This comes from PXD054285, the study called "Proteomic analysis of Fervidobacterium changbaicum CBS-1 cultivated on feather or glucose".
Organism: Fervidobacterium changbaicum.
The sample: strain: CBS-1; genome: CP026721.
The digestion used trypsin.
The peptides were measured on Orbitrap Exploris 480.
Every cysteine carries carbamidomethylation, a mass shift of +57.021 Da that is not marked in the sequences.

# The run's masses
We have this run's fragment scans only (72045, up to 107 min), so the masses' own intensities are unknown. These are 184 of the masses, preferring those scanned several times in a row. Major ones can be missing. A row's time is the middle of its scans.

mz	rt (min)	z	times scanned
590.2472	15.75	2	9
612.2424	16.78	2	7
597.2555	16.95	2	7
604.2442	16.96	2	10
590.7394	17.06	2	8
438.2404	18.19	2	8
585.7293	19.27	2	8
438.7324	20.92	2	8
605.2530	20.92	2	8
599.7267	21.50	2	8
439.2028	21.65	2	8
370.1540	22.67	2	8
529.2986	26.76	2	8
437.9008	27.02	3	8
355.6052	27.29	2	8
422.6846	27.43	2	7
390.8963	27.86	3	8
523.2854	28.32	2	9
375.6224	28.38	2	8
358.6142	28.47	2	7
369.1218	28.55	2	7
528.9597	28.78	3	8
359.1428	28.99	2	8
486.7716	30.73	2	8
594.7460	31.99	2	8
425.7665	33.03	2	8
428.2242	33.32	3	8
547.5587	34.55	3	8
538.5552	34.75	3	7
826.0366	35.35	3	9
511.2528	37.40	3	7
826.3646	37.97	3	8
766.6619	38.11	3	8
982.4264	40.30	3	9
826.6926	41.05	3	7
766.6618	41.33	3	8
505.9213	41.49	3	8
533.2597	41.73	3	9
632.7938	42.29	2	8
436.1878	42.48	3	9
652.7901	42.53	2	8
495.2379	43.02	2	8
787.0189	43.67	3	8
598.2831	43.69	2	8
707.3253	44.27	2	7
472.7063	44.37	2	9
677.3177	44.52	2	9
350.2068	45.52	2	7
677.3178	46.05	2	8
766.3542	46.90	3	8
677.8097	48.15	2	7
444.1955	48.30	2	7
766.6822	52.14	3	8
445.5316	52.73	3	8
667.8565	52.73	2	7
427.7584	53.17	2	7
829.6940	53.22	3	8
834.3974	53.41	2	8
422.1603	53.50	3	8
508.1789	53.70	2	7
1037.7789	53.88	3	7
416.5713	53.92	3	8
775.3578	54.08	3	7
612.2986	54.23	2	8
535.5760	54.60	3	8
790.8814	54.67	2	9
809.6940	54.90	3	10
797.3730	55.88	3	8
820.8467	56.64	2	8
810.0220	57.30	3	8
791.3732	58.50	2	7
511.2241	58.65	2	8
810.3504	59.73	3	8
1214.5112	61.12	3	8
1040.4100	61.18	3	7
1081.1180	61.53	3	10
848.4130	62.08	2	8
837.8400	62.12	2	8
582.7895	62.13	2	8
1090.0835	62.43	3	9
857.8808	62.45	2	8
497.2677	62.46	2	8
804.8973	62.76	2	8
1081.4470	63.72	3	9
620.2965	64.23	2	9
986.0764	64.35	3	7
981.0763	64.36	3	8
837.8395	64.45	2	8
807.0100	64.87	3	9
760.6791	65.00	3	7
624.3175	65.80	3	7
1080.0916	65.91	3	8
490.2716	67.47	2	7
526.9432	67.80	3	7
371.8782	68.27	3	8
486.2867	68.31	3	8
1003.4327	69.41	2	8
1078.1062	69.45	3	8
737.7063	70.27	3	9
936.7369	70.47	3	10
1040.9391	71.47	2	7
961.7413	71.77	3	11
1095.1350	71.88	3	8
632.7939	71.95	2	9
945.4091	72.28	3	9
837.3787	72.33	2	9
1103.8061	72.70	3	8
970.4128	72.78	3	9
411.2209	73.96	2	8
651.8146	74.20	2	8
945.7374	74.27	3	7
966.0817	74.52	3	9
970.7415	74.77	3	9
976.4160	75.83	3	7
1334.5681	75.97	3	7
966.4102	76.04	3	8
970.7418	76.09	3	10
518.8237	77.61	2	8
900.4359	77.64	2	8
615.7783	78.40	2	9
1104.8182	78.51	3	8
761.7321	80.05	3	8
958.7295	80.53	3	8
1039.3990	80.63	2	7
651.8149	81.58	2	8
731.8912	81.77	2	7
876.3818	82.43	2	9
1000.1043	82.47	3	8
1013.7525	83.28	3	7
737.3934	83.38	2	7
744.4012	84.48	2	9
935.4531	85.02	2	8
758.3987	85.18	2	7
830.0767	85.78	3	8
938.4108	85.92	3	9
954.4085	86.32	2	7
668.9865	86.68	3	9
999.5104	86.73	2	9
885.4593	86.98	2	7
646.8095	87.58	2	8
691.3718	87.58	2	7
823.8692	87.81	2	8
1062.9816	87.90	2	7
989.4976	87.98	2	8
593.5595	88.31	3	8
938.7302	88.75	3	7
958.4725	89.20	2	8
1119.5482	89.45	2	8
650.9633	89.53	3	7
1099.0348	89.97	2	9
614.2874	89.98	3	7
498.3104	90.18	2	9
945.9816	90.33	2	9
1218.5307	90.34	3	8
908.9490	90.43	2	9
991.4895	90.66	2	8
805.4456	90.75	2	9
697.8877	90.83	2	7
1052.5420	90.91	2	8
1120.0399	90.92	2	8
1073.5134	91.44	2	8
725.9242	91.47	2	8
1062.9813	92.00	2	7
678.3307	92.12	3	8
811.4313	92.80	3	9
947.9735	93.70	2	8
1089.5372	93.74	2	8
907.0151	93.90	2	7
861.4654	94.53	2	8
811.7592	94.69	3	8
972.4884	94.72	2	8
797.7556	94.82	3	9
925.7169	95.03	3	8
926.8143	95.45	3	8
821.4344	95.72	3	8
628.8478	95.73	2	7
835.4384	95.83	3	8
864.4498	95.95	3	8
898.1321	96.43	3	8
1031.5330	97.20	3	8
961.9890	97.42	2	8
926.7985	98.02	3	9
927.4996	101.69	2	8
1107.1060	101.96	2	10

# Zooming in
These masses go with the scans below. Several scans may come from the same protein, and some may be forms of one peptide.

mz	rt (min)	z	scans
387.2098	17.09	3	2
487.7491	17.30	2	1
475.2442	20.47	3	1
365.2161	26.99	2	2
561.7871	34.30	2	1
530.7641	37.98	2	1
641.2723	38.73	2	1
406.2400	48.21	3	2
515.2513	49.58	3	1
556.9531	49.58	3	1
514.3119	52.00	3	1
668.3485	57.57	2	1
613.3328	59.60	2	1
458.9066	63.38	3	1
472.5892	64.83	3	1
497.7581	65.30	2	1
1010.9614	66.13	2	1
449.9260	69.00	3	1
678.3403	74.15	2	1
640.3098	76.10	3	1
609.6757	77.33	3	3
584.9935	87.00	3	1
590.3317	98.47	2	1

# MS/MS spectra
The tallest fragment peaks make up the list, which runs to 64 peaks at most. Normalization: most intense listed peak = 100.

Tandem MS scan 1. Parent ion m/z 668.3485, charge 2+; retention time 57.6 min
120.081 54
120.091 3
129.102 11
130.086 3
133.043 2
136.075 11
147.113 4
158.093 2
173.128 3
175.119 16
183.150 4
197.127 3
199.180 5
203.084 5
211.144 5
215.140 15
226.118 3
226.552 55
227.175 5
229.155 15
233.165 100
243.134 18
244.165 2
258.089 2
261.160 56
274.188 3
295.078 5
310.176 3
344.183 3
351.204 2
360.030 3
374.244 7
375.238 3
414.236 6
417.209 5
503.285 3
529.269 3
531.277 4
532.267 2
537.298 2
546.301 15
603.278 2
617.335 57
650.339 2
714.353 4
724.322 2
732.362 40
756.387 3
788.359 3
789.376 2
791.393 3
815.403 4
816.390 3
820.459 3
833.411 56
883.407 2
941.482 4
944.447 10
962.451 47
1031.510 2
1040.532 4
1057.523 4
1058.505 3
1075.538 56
Proposed peptide: unknown

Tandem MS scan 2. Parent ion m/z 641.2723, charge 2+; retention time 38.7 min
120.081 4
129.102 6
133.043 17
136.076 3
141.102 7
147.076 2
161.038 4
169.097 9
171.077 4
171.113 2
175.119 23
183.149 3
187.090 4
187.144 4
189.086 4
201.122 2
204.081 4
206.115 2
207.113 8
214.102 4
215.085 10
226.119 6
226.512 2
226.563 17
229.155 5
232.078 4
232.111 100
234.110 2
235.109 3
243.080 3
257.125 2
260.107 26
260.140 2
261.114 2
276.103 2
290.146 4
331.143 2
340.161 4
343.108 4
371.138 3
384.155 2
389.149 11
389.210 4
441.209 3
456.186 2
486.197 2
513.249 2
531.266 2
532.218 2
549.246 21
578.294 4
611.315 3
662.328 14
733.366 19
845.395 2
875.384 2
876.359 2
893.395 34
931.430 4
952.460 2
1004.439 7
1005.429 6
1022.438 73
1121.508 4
Proposed peptide: CVECAICVDR (prob. 99%)
Source protein: 4Fe-4S dicluster domain-containing protein (CBS1_07675, A0ABX5QT49)
Peak identities:
175.119,y1
290.146,y2
549.246,y4
662.328,y5
733.366,y6
893.395,y7
1022.438,y8
1121.508,y9
260.107,b2
389.149,b3
532.218,y4-17
875.384,y7-18
371.138,b3-18
133.043,a1
232.111,a2

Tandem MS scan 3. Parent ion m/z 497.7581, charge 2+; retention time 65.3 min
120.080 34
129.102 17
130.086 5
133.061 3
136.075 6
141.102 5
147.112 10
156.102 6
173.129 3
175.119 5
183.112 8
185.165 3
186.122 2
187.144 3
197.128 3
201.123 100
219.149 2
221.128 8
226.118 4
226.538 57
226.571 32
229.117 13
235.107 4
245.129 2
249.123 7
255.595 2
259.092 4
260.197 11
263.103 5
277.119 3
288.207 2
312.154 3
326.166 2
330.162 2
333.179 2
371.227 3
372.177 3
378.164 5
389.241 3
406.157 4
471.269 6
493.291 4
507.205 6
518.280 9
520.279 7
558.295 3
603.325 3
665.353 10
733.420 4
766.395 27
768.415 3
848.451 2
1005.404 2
Proposed peptide: DITFEELK (prob. 99%)
Source protein: 4Fe-4S dicluster domain-containing protein (CBS1_07675, A0ABX5QT49)
Peak identities:
147.112,y1
260.197,y2
389.241,y3
518.280,y4
665.353,y5
333.179,y5^2+
766.395,y6
229.117,b2
330.162,b3
129.102,y1-18
130.086,y1-17
371.227,y3-18
312.154,b3-18
201.123,a2
221.128,TF-28 internal
249.123,TF internal
259.092,EE internal
277.119,FE internal
372.177,EEL internal
378.164,TFE internal
406.157,FEE internal
507.205,TFEE internal
120.080,Imm-F

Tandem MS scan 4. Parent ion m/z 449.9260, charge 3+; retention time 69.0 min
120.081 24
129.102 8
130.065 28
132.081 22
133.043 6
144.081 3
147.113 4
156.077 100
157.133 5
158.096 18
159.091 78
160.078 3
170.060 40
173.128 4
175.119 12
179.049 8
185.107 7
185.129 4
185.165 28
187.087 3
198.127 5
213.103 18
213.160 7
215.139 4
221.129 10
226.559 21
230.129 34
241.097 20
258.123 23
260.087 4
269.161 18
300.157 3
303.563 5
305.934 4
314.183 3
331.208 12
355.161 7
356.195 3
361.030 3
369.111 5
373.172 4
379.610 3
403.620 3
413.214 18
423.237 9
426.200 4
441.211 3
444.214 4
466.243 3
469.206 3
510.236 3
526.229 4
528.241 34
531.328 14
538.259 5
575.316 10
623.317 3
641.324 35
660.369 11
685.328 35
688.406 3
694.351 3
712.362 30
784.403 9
Proposed peptide: KDIAFIESLGVR (prob. 75%)
Source protein: 4Fe-4S dicluster domain-containing protein (CBS1_07675, A0ABX5QT49), if the peptide is right
Peak identities:
175.119,y1
331.208,y3
531.328,y5
660.369,y6
575.316,b5
688.406,b6
314.183,y3-17
120.081,Imm-F

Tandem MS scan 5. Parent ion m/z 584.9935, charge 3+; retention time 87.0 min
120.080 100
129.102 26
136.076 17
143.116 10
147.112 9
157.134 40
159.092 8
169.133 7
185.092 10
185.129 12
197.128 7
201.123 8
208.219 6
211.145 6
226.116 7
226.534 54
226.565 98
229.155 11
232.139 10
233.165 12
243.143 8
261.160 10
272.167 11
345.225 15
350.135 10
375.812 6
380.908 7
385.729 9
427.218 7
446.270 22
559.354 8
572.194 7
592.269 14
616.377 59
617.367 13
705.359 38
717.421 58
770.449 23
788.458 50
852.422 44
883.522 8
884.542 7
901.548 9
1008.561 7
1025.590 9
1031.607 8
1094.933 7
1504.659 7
Proposed peptide: NKYDAIFLATGLTLGR (prob. 99%)
Source protein: 4Fe-4S dicluster domain-containing protein (CBS1_07675, A0ABX5QT49)
Peak identities:
232.139,y2
345.225,y3
446.270,y4
559.354,y5
616.377,y6
717.421,y7
788.458,y8
901.548,y9
243.143,b2
592.269,b5
705.359,b6
852.422,b7
770.449,y8-18
385.729,y8-18^2+
226.116,b2-17
157.134,AI-28 internal
185.129,AI internal
233.165,IF-28 internal
261.160,IF internal
350.135,YDA internal
120.080,Imm-F
136.076,Imm-Y

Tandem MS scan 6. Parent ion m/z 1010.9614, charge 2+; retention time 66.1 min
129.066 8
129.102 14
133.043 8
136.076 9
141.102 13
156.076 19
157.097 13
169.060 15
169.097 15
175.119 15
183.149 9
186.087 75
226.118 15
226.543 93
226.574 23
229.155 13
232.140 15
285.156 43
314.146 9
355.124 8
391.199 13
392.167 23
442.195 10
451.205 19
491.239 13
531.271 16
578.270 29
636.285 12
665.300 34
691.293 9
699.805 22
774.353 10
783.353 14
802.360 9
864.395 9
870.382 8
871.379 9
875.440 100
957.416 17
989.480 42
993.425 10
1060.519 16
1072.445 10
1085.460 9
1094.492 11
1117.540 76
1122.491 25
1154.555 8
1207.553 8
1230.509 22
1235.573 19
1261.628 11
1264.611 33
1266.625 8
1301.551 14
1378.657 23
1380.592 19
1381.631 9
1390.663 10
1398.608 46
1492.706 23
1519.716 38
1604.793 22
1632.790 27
Proposed peptide: GVEDQNNFGANPLSSVCGR (prob. 99%)
Source protein: 4Fe-4S dicluster domain-containing protein (CBS1_07675, A0ABX5QT49)
Peak identities:
175.119,y1
232.140,y2
392.167,y3
491.239,y4
578.270,y5
665.300,y6
875.440,y8
989.480,y9
1060.519,y10
1117.540,y11
1264.611,y12
1378.657,y13
1492.706,y14
157.097,b2
802.360,y15-17^2+
129.102,a2
133.043,Imm-C(cam)

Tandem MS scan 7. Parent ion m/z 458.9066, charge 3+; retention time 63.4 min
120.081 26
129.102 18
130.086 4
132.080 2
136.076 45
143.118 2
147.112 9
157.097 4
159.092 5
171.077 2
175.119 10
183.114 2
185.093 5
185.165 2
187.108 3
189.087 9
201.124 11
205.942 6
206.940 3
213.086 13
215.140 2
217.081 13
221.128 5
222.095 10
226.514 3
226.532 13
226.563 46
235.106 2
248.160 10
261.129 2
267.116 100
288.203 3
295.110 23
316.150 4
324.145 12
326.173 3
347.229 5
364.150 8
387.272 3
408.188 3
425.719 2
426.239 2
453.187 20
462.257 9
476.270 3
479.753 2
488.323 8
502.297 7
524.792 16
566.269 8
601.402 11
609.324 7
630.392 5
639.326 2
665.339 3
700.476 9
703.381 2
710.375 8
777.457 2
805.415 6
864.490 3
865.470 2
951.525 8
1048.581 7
Proposed peptide: WHEIVTFDVTK (prob. 99%)
Source protein: 4Fe-4S dicluster domain-containing protein (CBS1_07675, A0ABX5QT49)
Peak identities:
147.112,y1
248.160,y2
347.229,y3
462.257,y4
609.324,y5
710.375,y6
324.145,b2
453.187,b3
566.269,b4
665.339,b5
129.102,y1-18
130.086,y1-17
316.150,DVT internal
364.150,TFD internal
120.081,Imm-F
159.092,Imm-W

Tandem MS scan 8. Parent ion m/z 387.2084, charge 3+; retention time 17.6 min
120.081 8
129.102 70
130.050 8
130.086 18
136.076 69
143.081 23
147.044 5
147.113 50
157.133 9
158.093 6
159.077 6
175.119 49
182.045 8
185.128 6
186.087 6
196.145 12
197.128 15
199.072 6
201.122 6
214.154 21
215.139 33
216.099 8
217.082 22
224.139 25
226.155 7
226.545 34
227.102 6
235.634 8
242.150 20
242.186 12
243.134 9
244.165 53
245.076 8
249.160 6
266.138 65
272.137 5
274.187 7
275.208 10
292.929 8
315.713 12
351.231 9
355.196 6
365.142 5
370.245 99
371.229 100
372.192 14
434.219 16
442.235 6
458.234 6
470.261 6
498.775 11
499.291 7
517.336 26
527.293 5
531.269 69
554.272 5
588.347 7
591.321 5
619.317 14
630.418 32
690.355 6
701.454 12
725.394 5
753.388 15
Proposed peptide: YLRGEAPEPK (prob. 99%)
Source protein: 4Fe-4S dicluster domain-containing protein (CBS1_07675, A0ABX5QT49)
Peak identities:
147.113,y1
244.165,y2
470.261,y4
235.634,y4^2+
442.235,y8^2+
498.775,y9^2+
619.317,b5
690.355,b6
129.102,y1-18
130.086,y1-17
226.155,y2-18
355.196,y3-18
249.160,a2
591.321,a5
136.076,Imm-Y

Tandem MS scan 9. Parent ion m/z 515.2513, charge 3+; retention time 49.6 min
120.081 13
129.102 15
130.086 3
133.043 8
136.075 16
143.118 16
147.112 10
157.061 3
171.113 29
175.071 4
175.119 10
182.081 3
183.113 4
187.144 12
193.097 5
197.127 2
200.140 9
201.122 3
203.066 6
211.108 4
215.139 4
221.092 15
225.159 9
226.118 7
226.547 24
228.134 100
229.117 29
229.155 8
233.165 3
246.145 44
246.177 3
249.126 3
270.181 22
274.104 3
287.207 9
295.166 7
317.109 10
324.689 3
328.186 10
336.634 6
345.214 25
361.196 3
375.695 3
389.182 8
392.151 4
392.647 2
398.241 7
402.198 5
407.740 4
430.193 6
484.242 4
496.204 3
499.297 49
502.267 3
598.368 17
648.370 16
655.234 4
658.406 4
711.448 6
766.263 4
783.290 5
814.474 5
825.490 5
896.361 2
Proposed peptide: CPEHMQIPQYIK (prob. 90%)
Source protein: 4Fe-4S dicluster domain-containing protein (CBS1_07675, A0ABX5QT49)
Peak identities:
147.112,y1
648.370,y5
324.689,y5^2+
655.234,b5
783.290,b6
392.151,b6^2+
896.361,b7
129.102,y1-18
130.086,y1-17
502.267,y8-17^2+
766.263,b6-17
133.043,a1
136.075,Imm-Y
Apparently also in the isolation window: SDNLVPNIR, charge 2, m/z 514.28; its peaks: y1 175.119, b2 203.066, b3 317.109, b4 430.193, y4 499.297, y5 598.368, y6 711.448, y7 825.490

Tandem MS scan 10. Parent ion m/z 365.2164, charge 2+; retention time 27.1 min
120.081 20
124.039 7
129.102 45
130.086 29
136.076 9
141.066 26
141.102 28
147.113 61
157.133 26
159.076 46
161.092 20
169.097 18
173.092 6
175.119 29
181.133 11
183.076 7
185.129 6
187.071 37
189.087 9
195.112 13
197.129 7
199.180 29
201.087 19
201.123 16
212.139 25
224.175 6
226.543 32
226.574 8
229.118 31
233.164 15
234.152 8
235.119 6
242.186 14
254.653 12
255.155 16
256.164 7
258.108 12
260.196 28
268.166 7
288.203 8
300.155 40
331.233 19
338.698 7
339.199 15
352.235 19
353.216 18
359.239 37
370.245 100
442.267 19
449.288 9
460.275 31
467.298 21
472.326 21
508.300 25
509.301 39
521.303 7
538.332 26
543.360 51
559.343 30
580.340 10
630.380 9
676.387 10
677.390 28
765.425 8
Proposed peptide: GEAIAIR (prob. 95%)
Source protein: 4Fe-4S dicluster domain-containing protein (CBS1_07675, A0ABX5QT49)
Peak identities:
175.119,y1
288.203,y2
359.239,y3
472.326,y4
543.360,y5
187.071,b2
258.108,b3
159.076,a2

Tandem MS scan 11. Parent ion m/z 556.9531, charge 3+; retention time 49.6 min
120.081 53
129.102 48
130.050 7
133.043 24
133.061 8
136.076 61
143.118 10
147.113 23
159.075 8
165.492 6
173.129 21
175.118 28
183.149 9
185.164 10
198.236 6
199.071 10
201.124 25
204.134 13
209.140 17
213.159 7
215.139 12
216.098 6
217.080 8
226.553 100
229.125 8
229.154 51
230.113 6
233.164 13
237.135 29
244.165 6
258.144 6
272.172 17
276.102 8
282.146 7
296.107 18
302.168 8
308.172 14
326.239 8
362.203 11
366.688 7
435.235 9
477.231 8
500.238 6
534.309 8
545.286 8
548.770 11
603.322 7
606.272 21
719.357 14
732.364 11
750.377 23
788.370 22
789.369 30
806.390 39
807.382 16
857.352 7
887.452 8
Proposed peptide: HVPTVSELSLEDSQK (prob. 99%)
Source protein: Histidine triad nucleotide-binding protein (CBS1_06445, A0ABX5QSW9)
Peak identities:
147.113,y1
362.203,y3
477.231,y4
606.272,y5
719.357,y6
806.390,y7
237.135,b2
435.235,b4
534.309,b5
750.377,b7
129.102,y1-18
258.144,y2-17
230.113,y4-18^2+
789.369,y7-17
603.322,b6-18
302.168,b6-18^2+
732.364,b7-18
366.688,b7-18^2+
209.140,a2

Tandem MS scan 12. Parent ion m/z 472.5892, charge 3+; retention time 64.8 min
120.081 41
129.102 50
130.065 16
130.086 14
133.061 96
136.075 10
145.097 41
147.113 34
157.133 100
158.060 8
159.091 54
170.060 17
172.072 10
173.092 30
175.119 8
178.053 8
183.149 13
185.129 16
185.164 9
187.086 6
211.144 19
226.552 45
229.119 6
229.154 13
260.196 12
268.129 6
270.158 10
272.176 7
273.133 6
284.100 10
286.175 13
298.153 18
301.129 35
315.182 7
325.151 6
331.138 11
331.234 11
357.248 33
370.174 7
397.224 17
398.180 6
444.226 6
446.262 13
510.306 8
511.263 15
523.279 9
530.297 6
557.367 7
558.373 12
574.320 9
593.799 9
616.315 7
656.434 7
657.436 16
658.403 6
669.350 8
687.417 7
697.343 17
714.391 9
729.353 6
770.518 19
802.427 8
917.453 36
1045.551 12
Proposed peptide: AIWKDDLQDALK (prob. 99%)
Source protein: 4Fe-4S dicluster domain-containing protein (CBS1_07675, A0ABX5QT49)
Peak identities:
147.113,y1
260.196,y2
331.234,y3
446.262,y4
574.320,y5
802.427,y7
917.453,y8
1045.551,y9
523.279,y9^2+
616.315,y10^2+
185.129,b2
729.353,b6
129.102,y1-18
130.086,y1-17
157.133,a2
159.091,Imm-W
Apparently also in the isolation window: TALVSIPLK, charge 2, m/z 471.31; its peaks: b2 173.092, b3 286.175, y3 357.248, y5 557.367, y6 656.434

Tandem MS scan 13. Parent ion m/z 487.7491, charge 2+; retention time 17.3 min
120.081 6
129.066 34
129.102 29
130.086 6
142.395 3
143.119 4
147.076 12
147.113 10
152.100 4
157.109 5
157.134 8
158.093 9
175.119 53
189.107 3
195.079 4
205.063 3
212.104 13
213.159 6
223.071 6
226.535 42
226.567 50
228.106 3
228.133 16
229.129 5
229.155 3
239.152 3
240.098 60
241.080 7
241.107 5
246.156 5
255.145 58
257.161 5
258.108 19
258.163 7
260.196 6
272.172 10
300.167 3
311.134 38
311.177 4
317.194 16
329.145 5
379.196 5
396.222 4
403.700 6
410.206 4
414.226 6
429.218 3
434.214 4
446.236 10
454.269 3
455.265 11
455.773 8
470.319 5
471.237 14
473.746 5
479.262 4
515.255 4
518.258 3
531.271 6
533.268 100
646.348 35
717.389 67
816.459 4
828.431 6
Proposed peptide: EQAISEAAR (prob. 99%)
Source protein: 4Fe-4S dicluster domain-containing protein (CBS1_07675, A0ABX5QT49)
Peak identities:
175.119,y1
246.156,y2
317.194,y3
446.236,y4
533.268,y5
646.348,y6
717.389,y7
258.108,b2
329.145,b3
157.109,y1-18
158.093,y1-17
229.129,y2-17
300.167,y3-17
515.255,y5-18
414.226,y8-18^2+
240.098,b2-18
241.080,b2-17
311.134,b3-18

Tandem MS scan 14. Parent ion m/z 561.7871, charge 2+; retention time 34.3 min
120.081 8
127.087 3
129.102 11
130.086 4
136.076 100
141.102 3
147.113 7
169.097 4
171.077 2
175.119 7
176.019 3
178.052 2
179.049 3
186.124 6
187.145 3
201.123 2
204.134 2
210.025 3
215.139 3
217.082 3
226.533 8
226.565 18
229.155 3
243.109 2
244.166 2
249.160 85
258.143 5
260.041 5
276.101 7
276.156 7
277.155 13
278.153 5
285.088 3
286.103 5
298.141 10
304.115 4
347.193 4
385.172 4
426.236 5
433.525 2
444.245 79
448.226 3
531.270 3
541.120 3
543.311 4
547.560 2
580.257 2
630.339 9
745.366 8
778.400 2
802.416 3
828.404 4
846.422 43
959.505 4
Proposed peptide: YITDSVPAEK (prob. 99%)
Source protein: 4Fe-4S dicluster domain-containing protein (CBS1_07675, A0ABX5QT49)
Peak identities:
147.113,y1
276.156,y2
347.193,y3
444.245,y4
543.311,y5
630.339,y6
745.366,y7
846.422,y8
959.505,y9
277.155,b2
580.257,b5
129.102,y1-18
130.086,y1-17
258.143,y2-18
426.236,y4-18
828.404,y8-18
249.160,a2
141.102,PA-28 internal
169.097,PA internal
187.145,IT-28 internal
215.139,IT internal
217.082,TD internal
286.103,TDS-18 internal
298.141,PAE internal
304.115,TDS internal
136.076,Imm-Y

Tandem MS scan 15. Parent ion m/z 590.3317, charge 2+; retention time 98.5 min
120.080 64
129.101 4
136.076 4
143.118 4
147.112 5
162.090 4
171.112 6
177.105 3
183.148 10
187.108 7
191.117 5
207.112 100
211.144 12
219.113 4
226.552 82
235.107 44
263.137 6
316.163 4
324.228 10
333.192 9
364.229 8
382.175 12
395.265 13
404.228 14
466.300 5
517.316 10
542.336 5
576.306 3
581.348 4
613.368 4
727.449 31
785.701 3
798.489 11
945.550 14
Proposed peptide: SFFAPLIAWK (prob. 99%)
Source protein: 4Fe-4S dicluster domain-containing protein (CBS1_07675, A0ABX5QT49)
Peak identities:
147.112,y1
333.192,y2
404.228,y3
517.316,y4
727.449,y6
364.229,y6^2+
798.489,y7
945.550,y8
235.107,b2
382.175,b3
129.101,y1-18
316.163,y2-17
613.368,y5-17
207.112,a2
183.148,PL-28 internal
191.117,FA-28 internal
211.144,PL internal
219.113,FA internal
324.228,PLI internal
395.265,APLI internal
120.080,Imm-F

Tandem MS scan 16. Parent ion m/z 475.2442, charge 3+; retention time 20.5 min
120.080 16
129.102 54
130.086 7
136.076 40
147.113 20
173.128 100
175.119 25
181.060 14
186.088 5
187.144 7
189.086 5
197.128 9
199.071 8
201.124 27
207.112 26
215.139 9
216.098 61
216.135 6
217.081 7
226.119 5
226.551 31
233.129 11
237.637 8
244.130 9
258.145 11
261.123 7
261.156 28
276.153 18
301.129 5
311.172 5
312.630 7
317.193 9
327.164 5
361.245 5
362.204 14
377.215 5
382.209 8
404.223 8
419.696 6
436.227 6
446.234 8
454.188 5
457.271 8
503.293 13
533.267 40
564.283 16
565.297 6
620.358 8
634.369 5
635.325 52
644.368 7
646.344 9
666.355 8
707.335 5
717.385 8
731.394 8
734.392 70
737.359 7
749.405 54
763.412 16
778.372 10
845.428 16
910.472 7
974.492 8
Compared with scan 13, the neutral mass is about 449.23 Da heavier. Recurring here: that scan's y1, y3, y4, y5 and y7. Shifted by that mass: that scan's b2 to 707.335 (b6 here), b3 to 778.372 (b7 here).
Proposed peptide: AYSKEQAISEAAR (prob. 99%)
Source protein: 4Fe-4S dicluster domain-containing protein (CBS1_07675, A0ABX5QT49)
Peak identities:
175.119,y1
317.193,y3
446.234,y4
533.267,y5
717.385,y7
974.492,y9
707.335,b6
778.372,b7
207.112,a2
136.076,Imm-Y

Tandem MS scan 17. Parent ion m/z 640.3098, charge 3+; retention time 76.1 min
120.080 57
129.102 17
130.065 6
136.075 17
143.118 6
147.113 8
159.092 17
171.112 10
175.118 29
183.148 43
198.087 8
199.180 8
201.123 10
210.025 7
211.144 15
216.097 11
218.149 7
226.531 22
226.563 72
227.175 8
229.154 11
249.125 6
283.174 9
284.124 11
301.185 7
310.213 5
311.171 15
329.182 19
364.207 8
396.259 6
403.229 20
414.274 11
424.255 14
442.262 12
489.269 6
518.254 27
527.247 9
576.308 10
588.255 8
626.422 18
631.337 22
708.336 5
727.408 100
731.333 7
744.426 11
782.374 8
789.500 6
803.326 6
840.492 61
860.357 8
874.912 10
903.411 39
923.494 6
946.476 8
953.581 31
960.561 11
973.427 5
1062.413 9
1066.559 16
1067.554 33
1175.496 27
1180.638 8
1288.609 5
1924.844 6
Proposed peptide: IGWTRDEDSDLLDLDR (prob. 99%)
Source protein: 4Fe-4S dicluster domain-containing protein (CBS1_07675, A0ABX5QT49)
Peak identities:
175.118,y1
403.229,y3
518.254,y4
631.337,y5
744.426,y6
946.476,y8
731.333,y12^2+
874.912,y14^2+
903.411,y15^2+
171.112,b2
973.427,b8
1175.496,b10
588.255,b10^2+
727.408,y6-17
364.207,y6-17^2+
143.118,a2
159.092,Imm-W

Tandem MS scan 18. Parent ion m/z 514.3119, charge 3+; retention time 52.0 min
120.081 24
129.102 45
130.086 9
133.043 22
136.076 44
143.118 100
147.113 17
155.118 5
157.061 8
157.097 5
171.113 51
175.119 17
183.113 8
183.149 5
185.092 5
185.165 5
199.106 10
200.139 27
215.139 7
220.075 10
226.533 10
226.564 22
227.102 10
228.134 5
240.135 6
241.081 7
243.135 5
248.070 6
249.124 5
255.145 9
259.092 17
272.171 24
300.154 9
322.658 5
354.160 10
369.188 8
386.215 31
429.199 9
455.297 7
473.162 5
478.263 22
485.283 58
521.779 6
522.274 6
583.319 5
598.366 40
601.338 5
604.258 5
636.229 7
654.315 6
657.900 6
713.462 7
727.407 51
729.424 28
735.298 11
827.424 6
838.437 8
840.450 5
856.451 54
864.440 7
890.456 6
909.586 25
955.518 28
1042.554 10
Proposed peptide: NLFEKPVTIRVPK (prob. 90%)
Source protein: 4Fe-4S dicluster domain-containing protein (CBS1_07675, A0ABX5QT49)
Peak identities:
147.113,y1
713.462,y6
909.586,y8
455.297,y8^2+
228.134,b2
129.102,y1-18
130.086,y1-17
200.139,a2
120.081,Imm-F
Apparently also in the isolation window: GLEEIVNPR, charge 2, m/z 513.78; its peaks: b2 171.113, y1 175.119, y2 272.171, b3 300.154, y3 386.215, b4 429.199, y4 485.283, y5 598.366, y6 727.407, y7 856.451

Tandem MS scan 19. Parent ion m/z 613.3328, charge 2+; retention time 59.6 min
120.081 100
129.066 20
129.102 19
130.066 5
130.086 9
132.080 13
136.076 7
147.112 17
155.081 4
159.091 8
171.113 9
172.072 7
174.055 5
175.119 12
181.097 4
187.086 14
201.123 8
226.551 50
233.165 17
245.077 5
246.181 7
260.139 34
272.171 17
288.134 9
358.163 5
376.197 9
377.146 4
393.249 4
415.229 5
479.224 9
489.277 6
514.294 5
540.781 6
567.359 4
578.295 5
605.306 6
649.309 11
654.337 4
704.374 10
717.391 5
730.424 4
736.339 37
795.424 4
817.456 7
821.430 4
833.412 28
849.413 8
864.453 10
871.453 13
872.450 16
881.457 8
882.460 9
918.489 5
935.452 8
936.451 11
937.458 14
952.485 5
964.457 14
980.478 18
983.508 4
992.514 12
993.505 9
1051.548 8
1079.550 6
Proposed peptide: RVDSFVEFVK (prob. 99%)
Source protein: 4Fe-4S dicluster domain-containing protein (CBS1_07675, A0ABX5QT49)
Peak identities:
147.112,y1
246.181,y2
393.249,y3
605.306,b5
704.374,b6
833.412,b7
980.478,b8
1079.550,b9
129.102,y1-18
130.086,y1-17
952.485,y8-18
1051.548,y9-18
120.081,Imm-F

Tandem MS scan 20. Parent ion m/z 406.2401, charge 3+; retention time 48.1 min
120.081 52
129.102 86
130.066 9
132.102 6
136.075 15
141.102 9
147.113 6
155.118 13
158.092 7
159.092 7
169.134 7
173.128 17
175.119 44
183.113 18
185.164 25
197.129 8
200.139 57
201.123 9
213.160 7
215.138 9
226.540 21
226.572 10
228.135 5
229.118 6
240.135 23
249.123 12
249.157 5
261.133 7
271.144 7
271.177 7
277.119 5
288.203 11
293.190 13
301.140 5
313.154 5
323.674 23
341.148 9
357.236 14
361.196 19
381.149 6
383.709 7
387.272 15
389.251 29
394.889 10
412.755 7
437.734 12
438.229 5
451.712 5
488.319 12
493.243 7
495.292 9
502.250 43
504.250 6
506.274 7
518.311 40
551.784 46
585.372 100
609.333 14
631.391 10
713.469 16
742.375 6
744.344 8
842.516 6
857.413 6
Against scan 18, this peptide measures about 324.22 Da lighter. Shared peaks include scan 18's b2. Moved by the same mass, divided by the ion's charge: that scan's y6 to 389.251 (y3 here), y8 to 585.372 (y5 here), y8^2+ to 293.190 (y5^2+ here).
Proposed peptide: NLFEKPVTIR (prob. 99%)
Source protein: 4Fe-4S dicluster domain-containing protein (CBS1_07675, A0ABX5QT49)
Peak identities:
175.119,y1
288.203,y2
389.251,y3
488.319,y4
585.372,y5
293.190,y5^2+
713.469,y6
357.236,y6^2+
842.516,y7
495.292,y8^2+
228.135,b2
504.250,b4
158.092,y1-17
271.177,y2-17
412.755,y7-18^2+
200.139,a2
120.081,Imm-F

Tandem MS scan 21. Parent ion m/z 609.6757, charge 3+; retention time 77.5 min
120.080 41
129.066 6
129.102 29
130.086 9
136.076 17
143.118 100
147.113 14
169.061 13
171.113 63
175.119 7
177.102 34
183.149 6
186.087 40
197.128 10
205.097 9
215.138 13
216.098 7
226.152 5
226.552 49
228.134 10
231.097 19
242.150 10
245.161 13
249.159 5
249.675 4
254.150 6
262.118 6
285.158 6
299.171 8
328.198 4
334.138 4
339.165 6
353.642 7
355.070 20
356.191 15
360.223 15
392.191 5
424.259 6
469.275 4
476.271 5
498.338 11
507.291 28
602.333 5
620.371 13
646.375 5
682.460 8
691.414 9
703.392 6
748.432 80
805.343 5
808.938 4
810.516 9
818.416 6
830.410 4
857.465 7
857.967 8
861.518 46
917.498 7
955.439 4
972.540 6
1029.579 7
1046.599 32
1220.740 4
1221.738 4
Proposed peptide: IPGSDHPDVVQALPLLR (prob. 90%)
Source protein: 4Fe-4S dicluster domain-containing protein (CBS1_07675, A0ABX5QT49)
Peak identities:
175.119,y1
498.338,y4
249.675,y4^2+
682.460,y6
810.516,y7
1220.740,y11
808.938,y15^2+
857.465,y16^2+
183.149,a2
857.967,y16^2+ iso1
1221.738,y11 iso1
Apparently also in the isolation window: AVGQLGAIFNVK, charge 2, m/z 608.86; its peaks: y1 147.113, b2 171.113, b3 228.134, b4 356.191, y3 360.223, b5 469.275, y4 507.291, y5 620.371, y6 691.414, y7 748.432, y8 861.518, y10 1046.599

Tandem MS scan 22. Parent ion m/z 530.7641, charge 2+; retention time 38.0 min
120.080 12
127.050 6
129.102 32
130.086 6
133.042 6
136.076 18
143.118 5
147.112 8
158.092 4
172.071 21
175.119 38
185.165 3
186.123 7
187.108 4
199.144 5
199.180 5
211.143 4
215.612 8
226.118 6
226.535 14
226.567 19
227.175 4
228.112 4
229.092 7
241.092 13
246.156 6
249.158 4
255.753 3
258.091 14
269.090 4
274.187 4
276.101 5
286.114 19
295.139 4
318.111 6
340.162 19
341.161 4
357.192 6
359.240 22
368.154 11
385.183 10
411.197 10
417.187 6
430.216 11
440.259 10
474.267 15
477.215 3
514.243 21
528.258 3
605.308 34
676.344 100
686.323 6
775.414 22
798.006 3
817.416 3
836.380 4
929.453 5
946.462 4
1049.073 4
Proposed peptide: GGGNVAMDIAR (prob. 99%)
Source protein: 4Fe-4S dicluster domain-containing protein (CBS1_07675, A0ABX5QT49)
Peak identities:
175.119,y1
246.156,y2
359.240,y3
474.267,y4
605.308,y5
676.344,y6
775.414,y7
172.071,b3
286.114,b4
385.183,b5
158.092,y1-17
929.453,y9-17
269.090,b4-17
368.154,b5-17
229.092,GGN internal
318.111,AMD internal

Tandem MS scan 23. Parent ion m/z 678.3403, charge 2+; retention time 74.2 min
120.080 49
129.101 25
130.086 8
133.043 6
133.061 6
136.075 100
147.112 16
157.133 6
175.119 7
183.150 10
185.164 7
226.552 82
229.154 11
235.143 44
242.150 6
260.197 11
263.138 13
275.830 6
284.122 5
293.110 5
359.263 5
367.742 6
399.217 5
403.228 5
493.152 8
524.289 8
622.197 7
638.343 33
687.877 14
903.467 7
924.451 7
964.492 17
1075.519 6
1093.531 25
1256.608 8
Proposed peptide: VYEDDDFIVIK (prob. 98%)
Source protein: Histidine triad nucleotide-binding protein (CBS1_06445, A0ABX5QSW9)
Peak identities:
147.112,y1
260.197,y2
359.263,y3
964.492,y8
1093.531,y9
1256.608,y10
263.138,b2
129.101,y1-18
130.086,y1-17
1075.519,y9-18
235.143,a2
293.110,YE internal
493.152,DDDF internal
120.080,Imm-F
136.075,Imm-Y

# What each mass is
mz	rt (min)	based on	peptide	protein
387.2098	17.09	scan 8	YLRGEAPEPK	4Fe-4S dicluster domain-containing protein (A0ABX5QT49)
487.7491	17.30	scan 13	EQAISEAAR	4Fe-4S dicluster domain-containing protein (A0ABX5QT49)
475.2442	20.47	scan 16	AYSKEQAISEAAR	4Fe-4S dicluster domain-containing protein (A0ABX5QT49)
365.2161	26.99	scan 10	GEAIAIR	4Fe-4S dicluster domain-containing protein (A0ABX5QT49)
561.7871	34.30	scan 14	YITDSVPAEK	4Fe-4S dicluster domain-containing protein (A0ABX5QT49)
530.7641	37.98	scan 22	GGGNVAMDIAR	4Fe-4S dicluster domain-containing protein (A0ABX5QT49)
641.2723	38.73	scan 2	CVECAICVDR	4Fe-4S dicluster domain-containing protein (A0ABX5QT49)
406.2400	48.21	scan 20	NLFEKPVTIR	4Fe-4S dicluster domain-containing protein (A0ABX5QT49)
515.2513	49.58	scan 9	CPEHMQIPQYIK	4Fe-4S dicluster domain-containing protein (A0ABX5QT49)
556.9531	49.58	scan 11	HVPTVSELSLEDSQK	Histidine triad nucleotide-binding protein (A0ABX5QSW9)
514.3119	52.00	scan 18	NLFEKPVTIRVPK	4Fe-4S dicluster domain-containing protein (A0ABX5QT49)
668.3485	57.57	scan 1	unassigned	-
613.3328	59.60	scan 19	RVDSFVEFVK	4Fe-4S dicluster domain-containing protein (A0ABX5QT49)
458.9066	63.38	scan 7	WHEIVTFDVTK	4Fe-4S dicluster domain-containing protein (A0ABX5QT49)
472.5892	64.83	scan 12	AIWKDDLQDALK	4Fe-4S dicluster domain-containing protein (A0ABX5QT49)
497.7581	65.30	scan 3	DITFEELK	4Fe-4S dicluster domain-containing protein (A0ABX5QT49)
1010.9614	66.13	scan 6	GVEDQNNFGANPLSSVCGR	4Fe-4S dicluster domain-containing protein (A0ABX5QT49)
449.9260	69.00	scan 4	KDIAFIESLGVR (uncertain)	4Fe-4S dicluster domain-containing protein (A0ABX5QT49), if the peptide is right
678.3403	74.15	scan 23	VYEDDDFIVIK	Histidine triad nucleotide-binding protein (A0ABX5QSW9)
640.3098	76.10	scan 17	IGWTRDEDSDLLDLDR	4Fe-4S dicluster domain-containing protein (A0ABX5QT49)
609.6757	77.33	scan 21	IPGSDHPDVVQALPLLR	4Fe-4S dicluster domain-containing protein (A0ABX5QT49)
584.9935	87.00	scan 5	NKYDAIFLATGLTLGR	4Fe-4S dicluster domain-containing protein (A0ABX5QT49)
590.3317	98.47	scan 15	SFFAPLIAWK	4Fe-4S dicluster domain-containing protein (A0ABX5QT49)

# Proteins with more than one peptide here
- Scans 2, 3, 5, 6, 7, 8, 9, 10, 12, 13, 14, 15, 16, 17, 18, 19, 20, 21 and 22: 19 peptides of 4Fe-4S dicluster domain-containing protein (CBS1_07675, A0ABX5QT49). These scans cover residues 14-36, 147-162, 173-229, 234-252, 268-274, 279-299, 377-400, 404-420, 425-434 and 443-453 of its 624 residues. Scan 4 may belong here too.
- Scans 11 and 23: 2 peptides of Histidine triad nucleotide-binding protein (CBS1_06445, A0ABX5QSW9). These scans cover residues 19-29 and 46-60 of its 111 residues.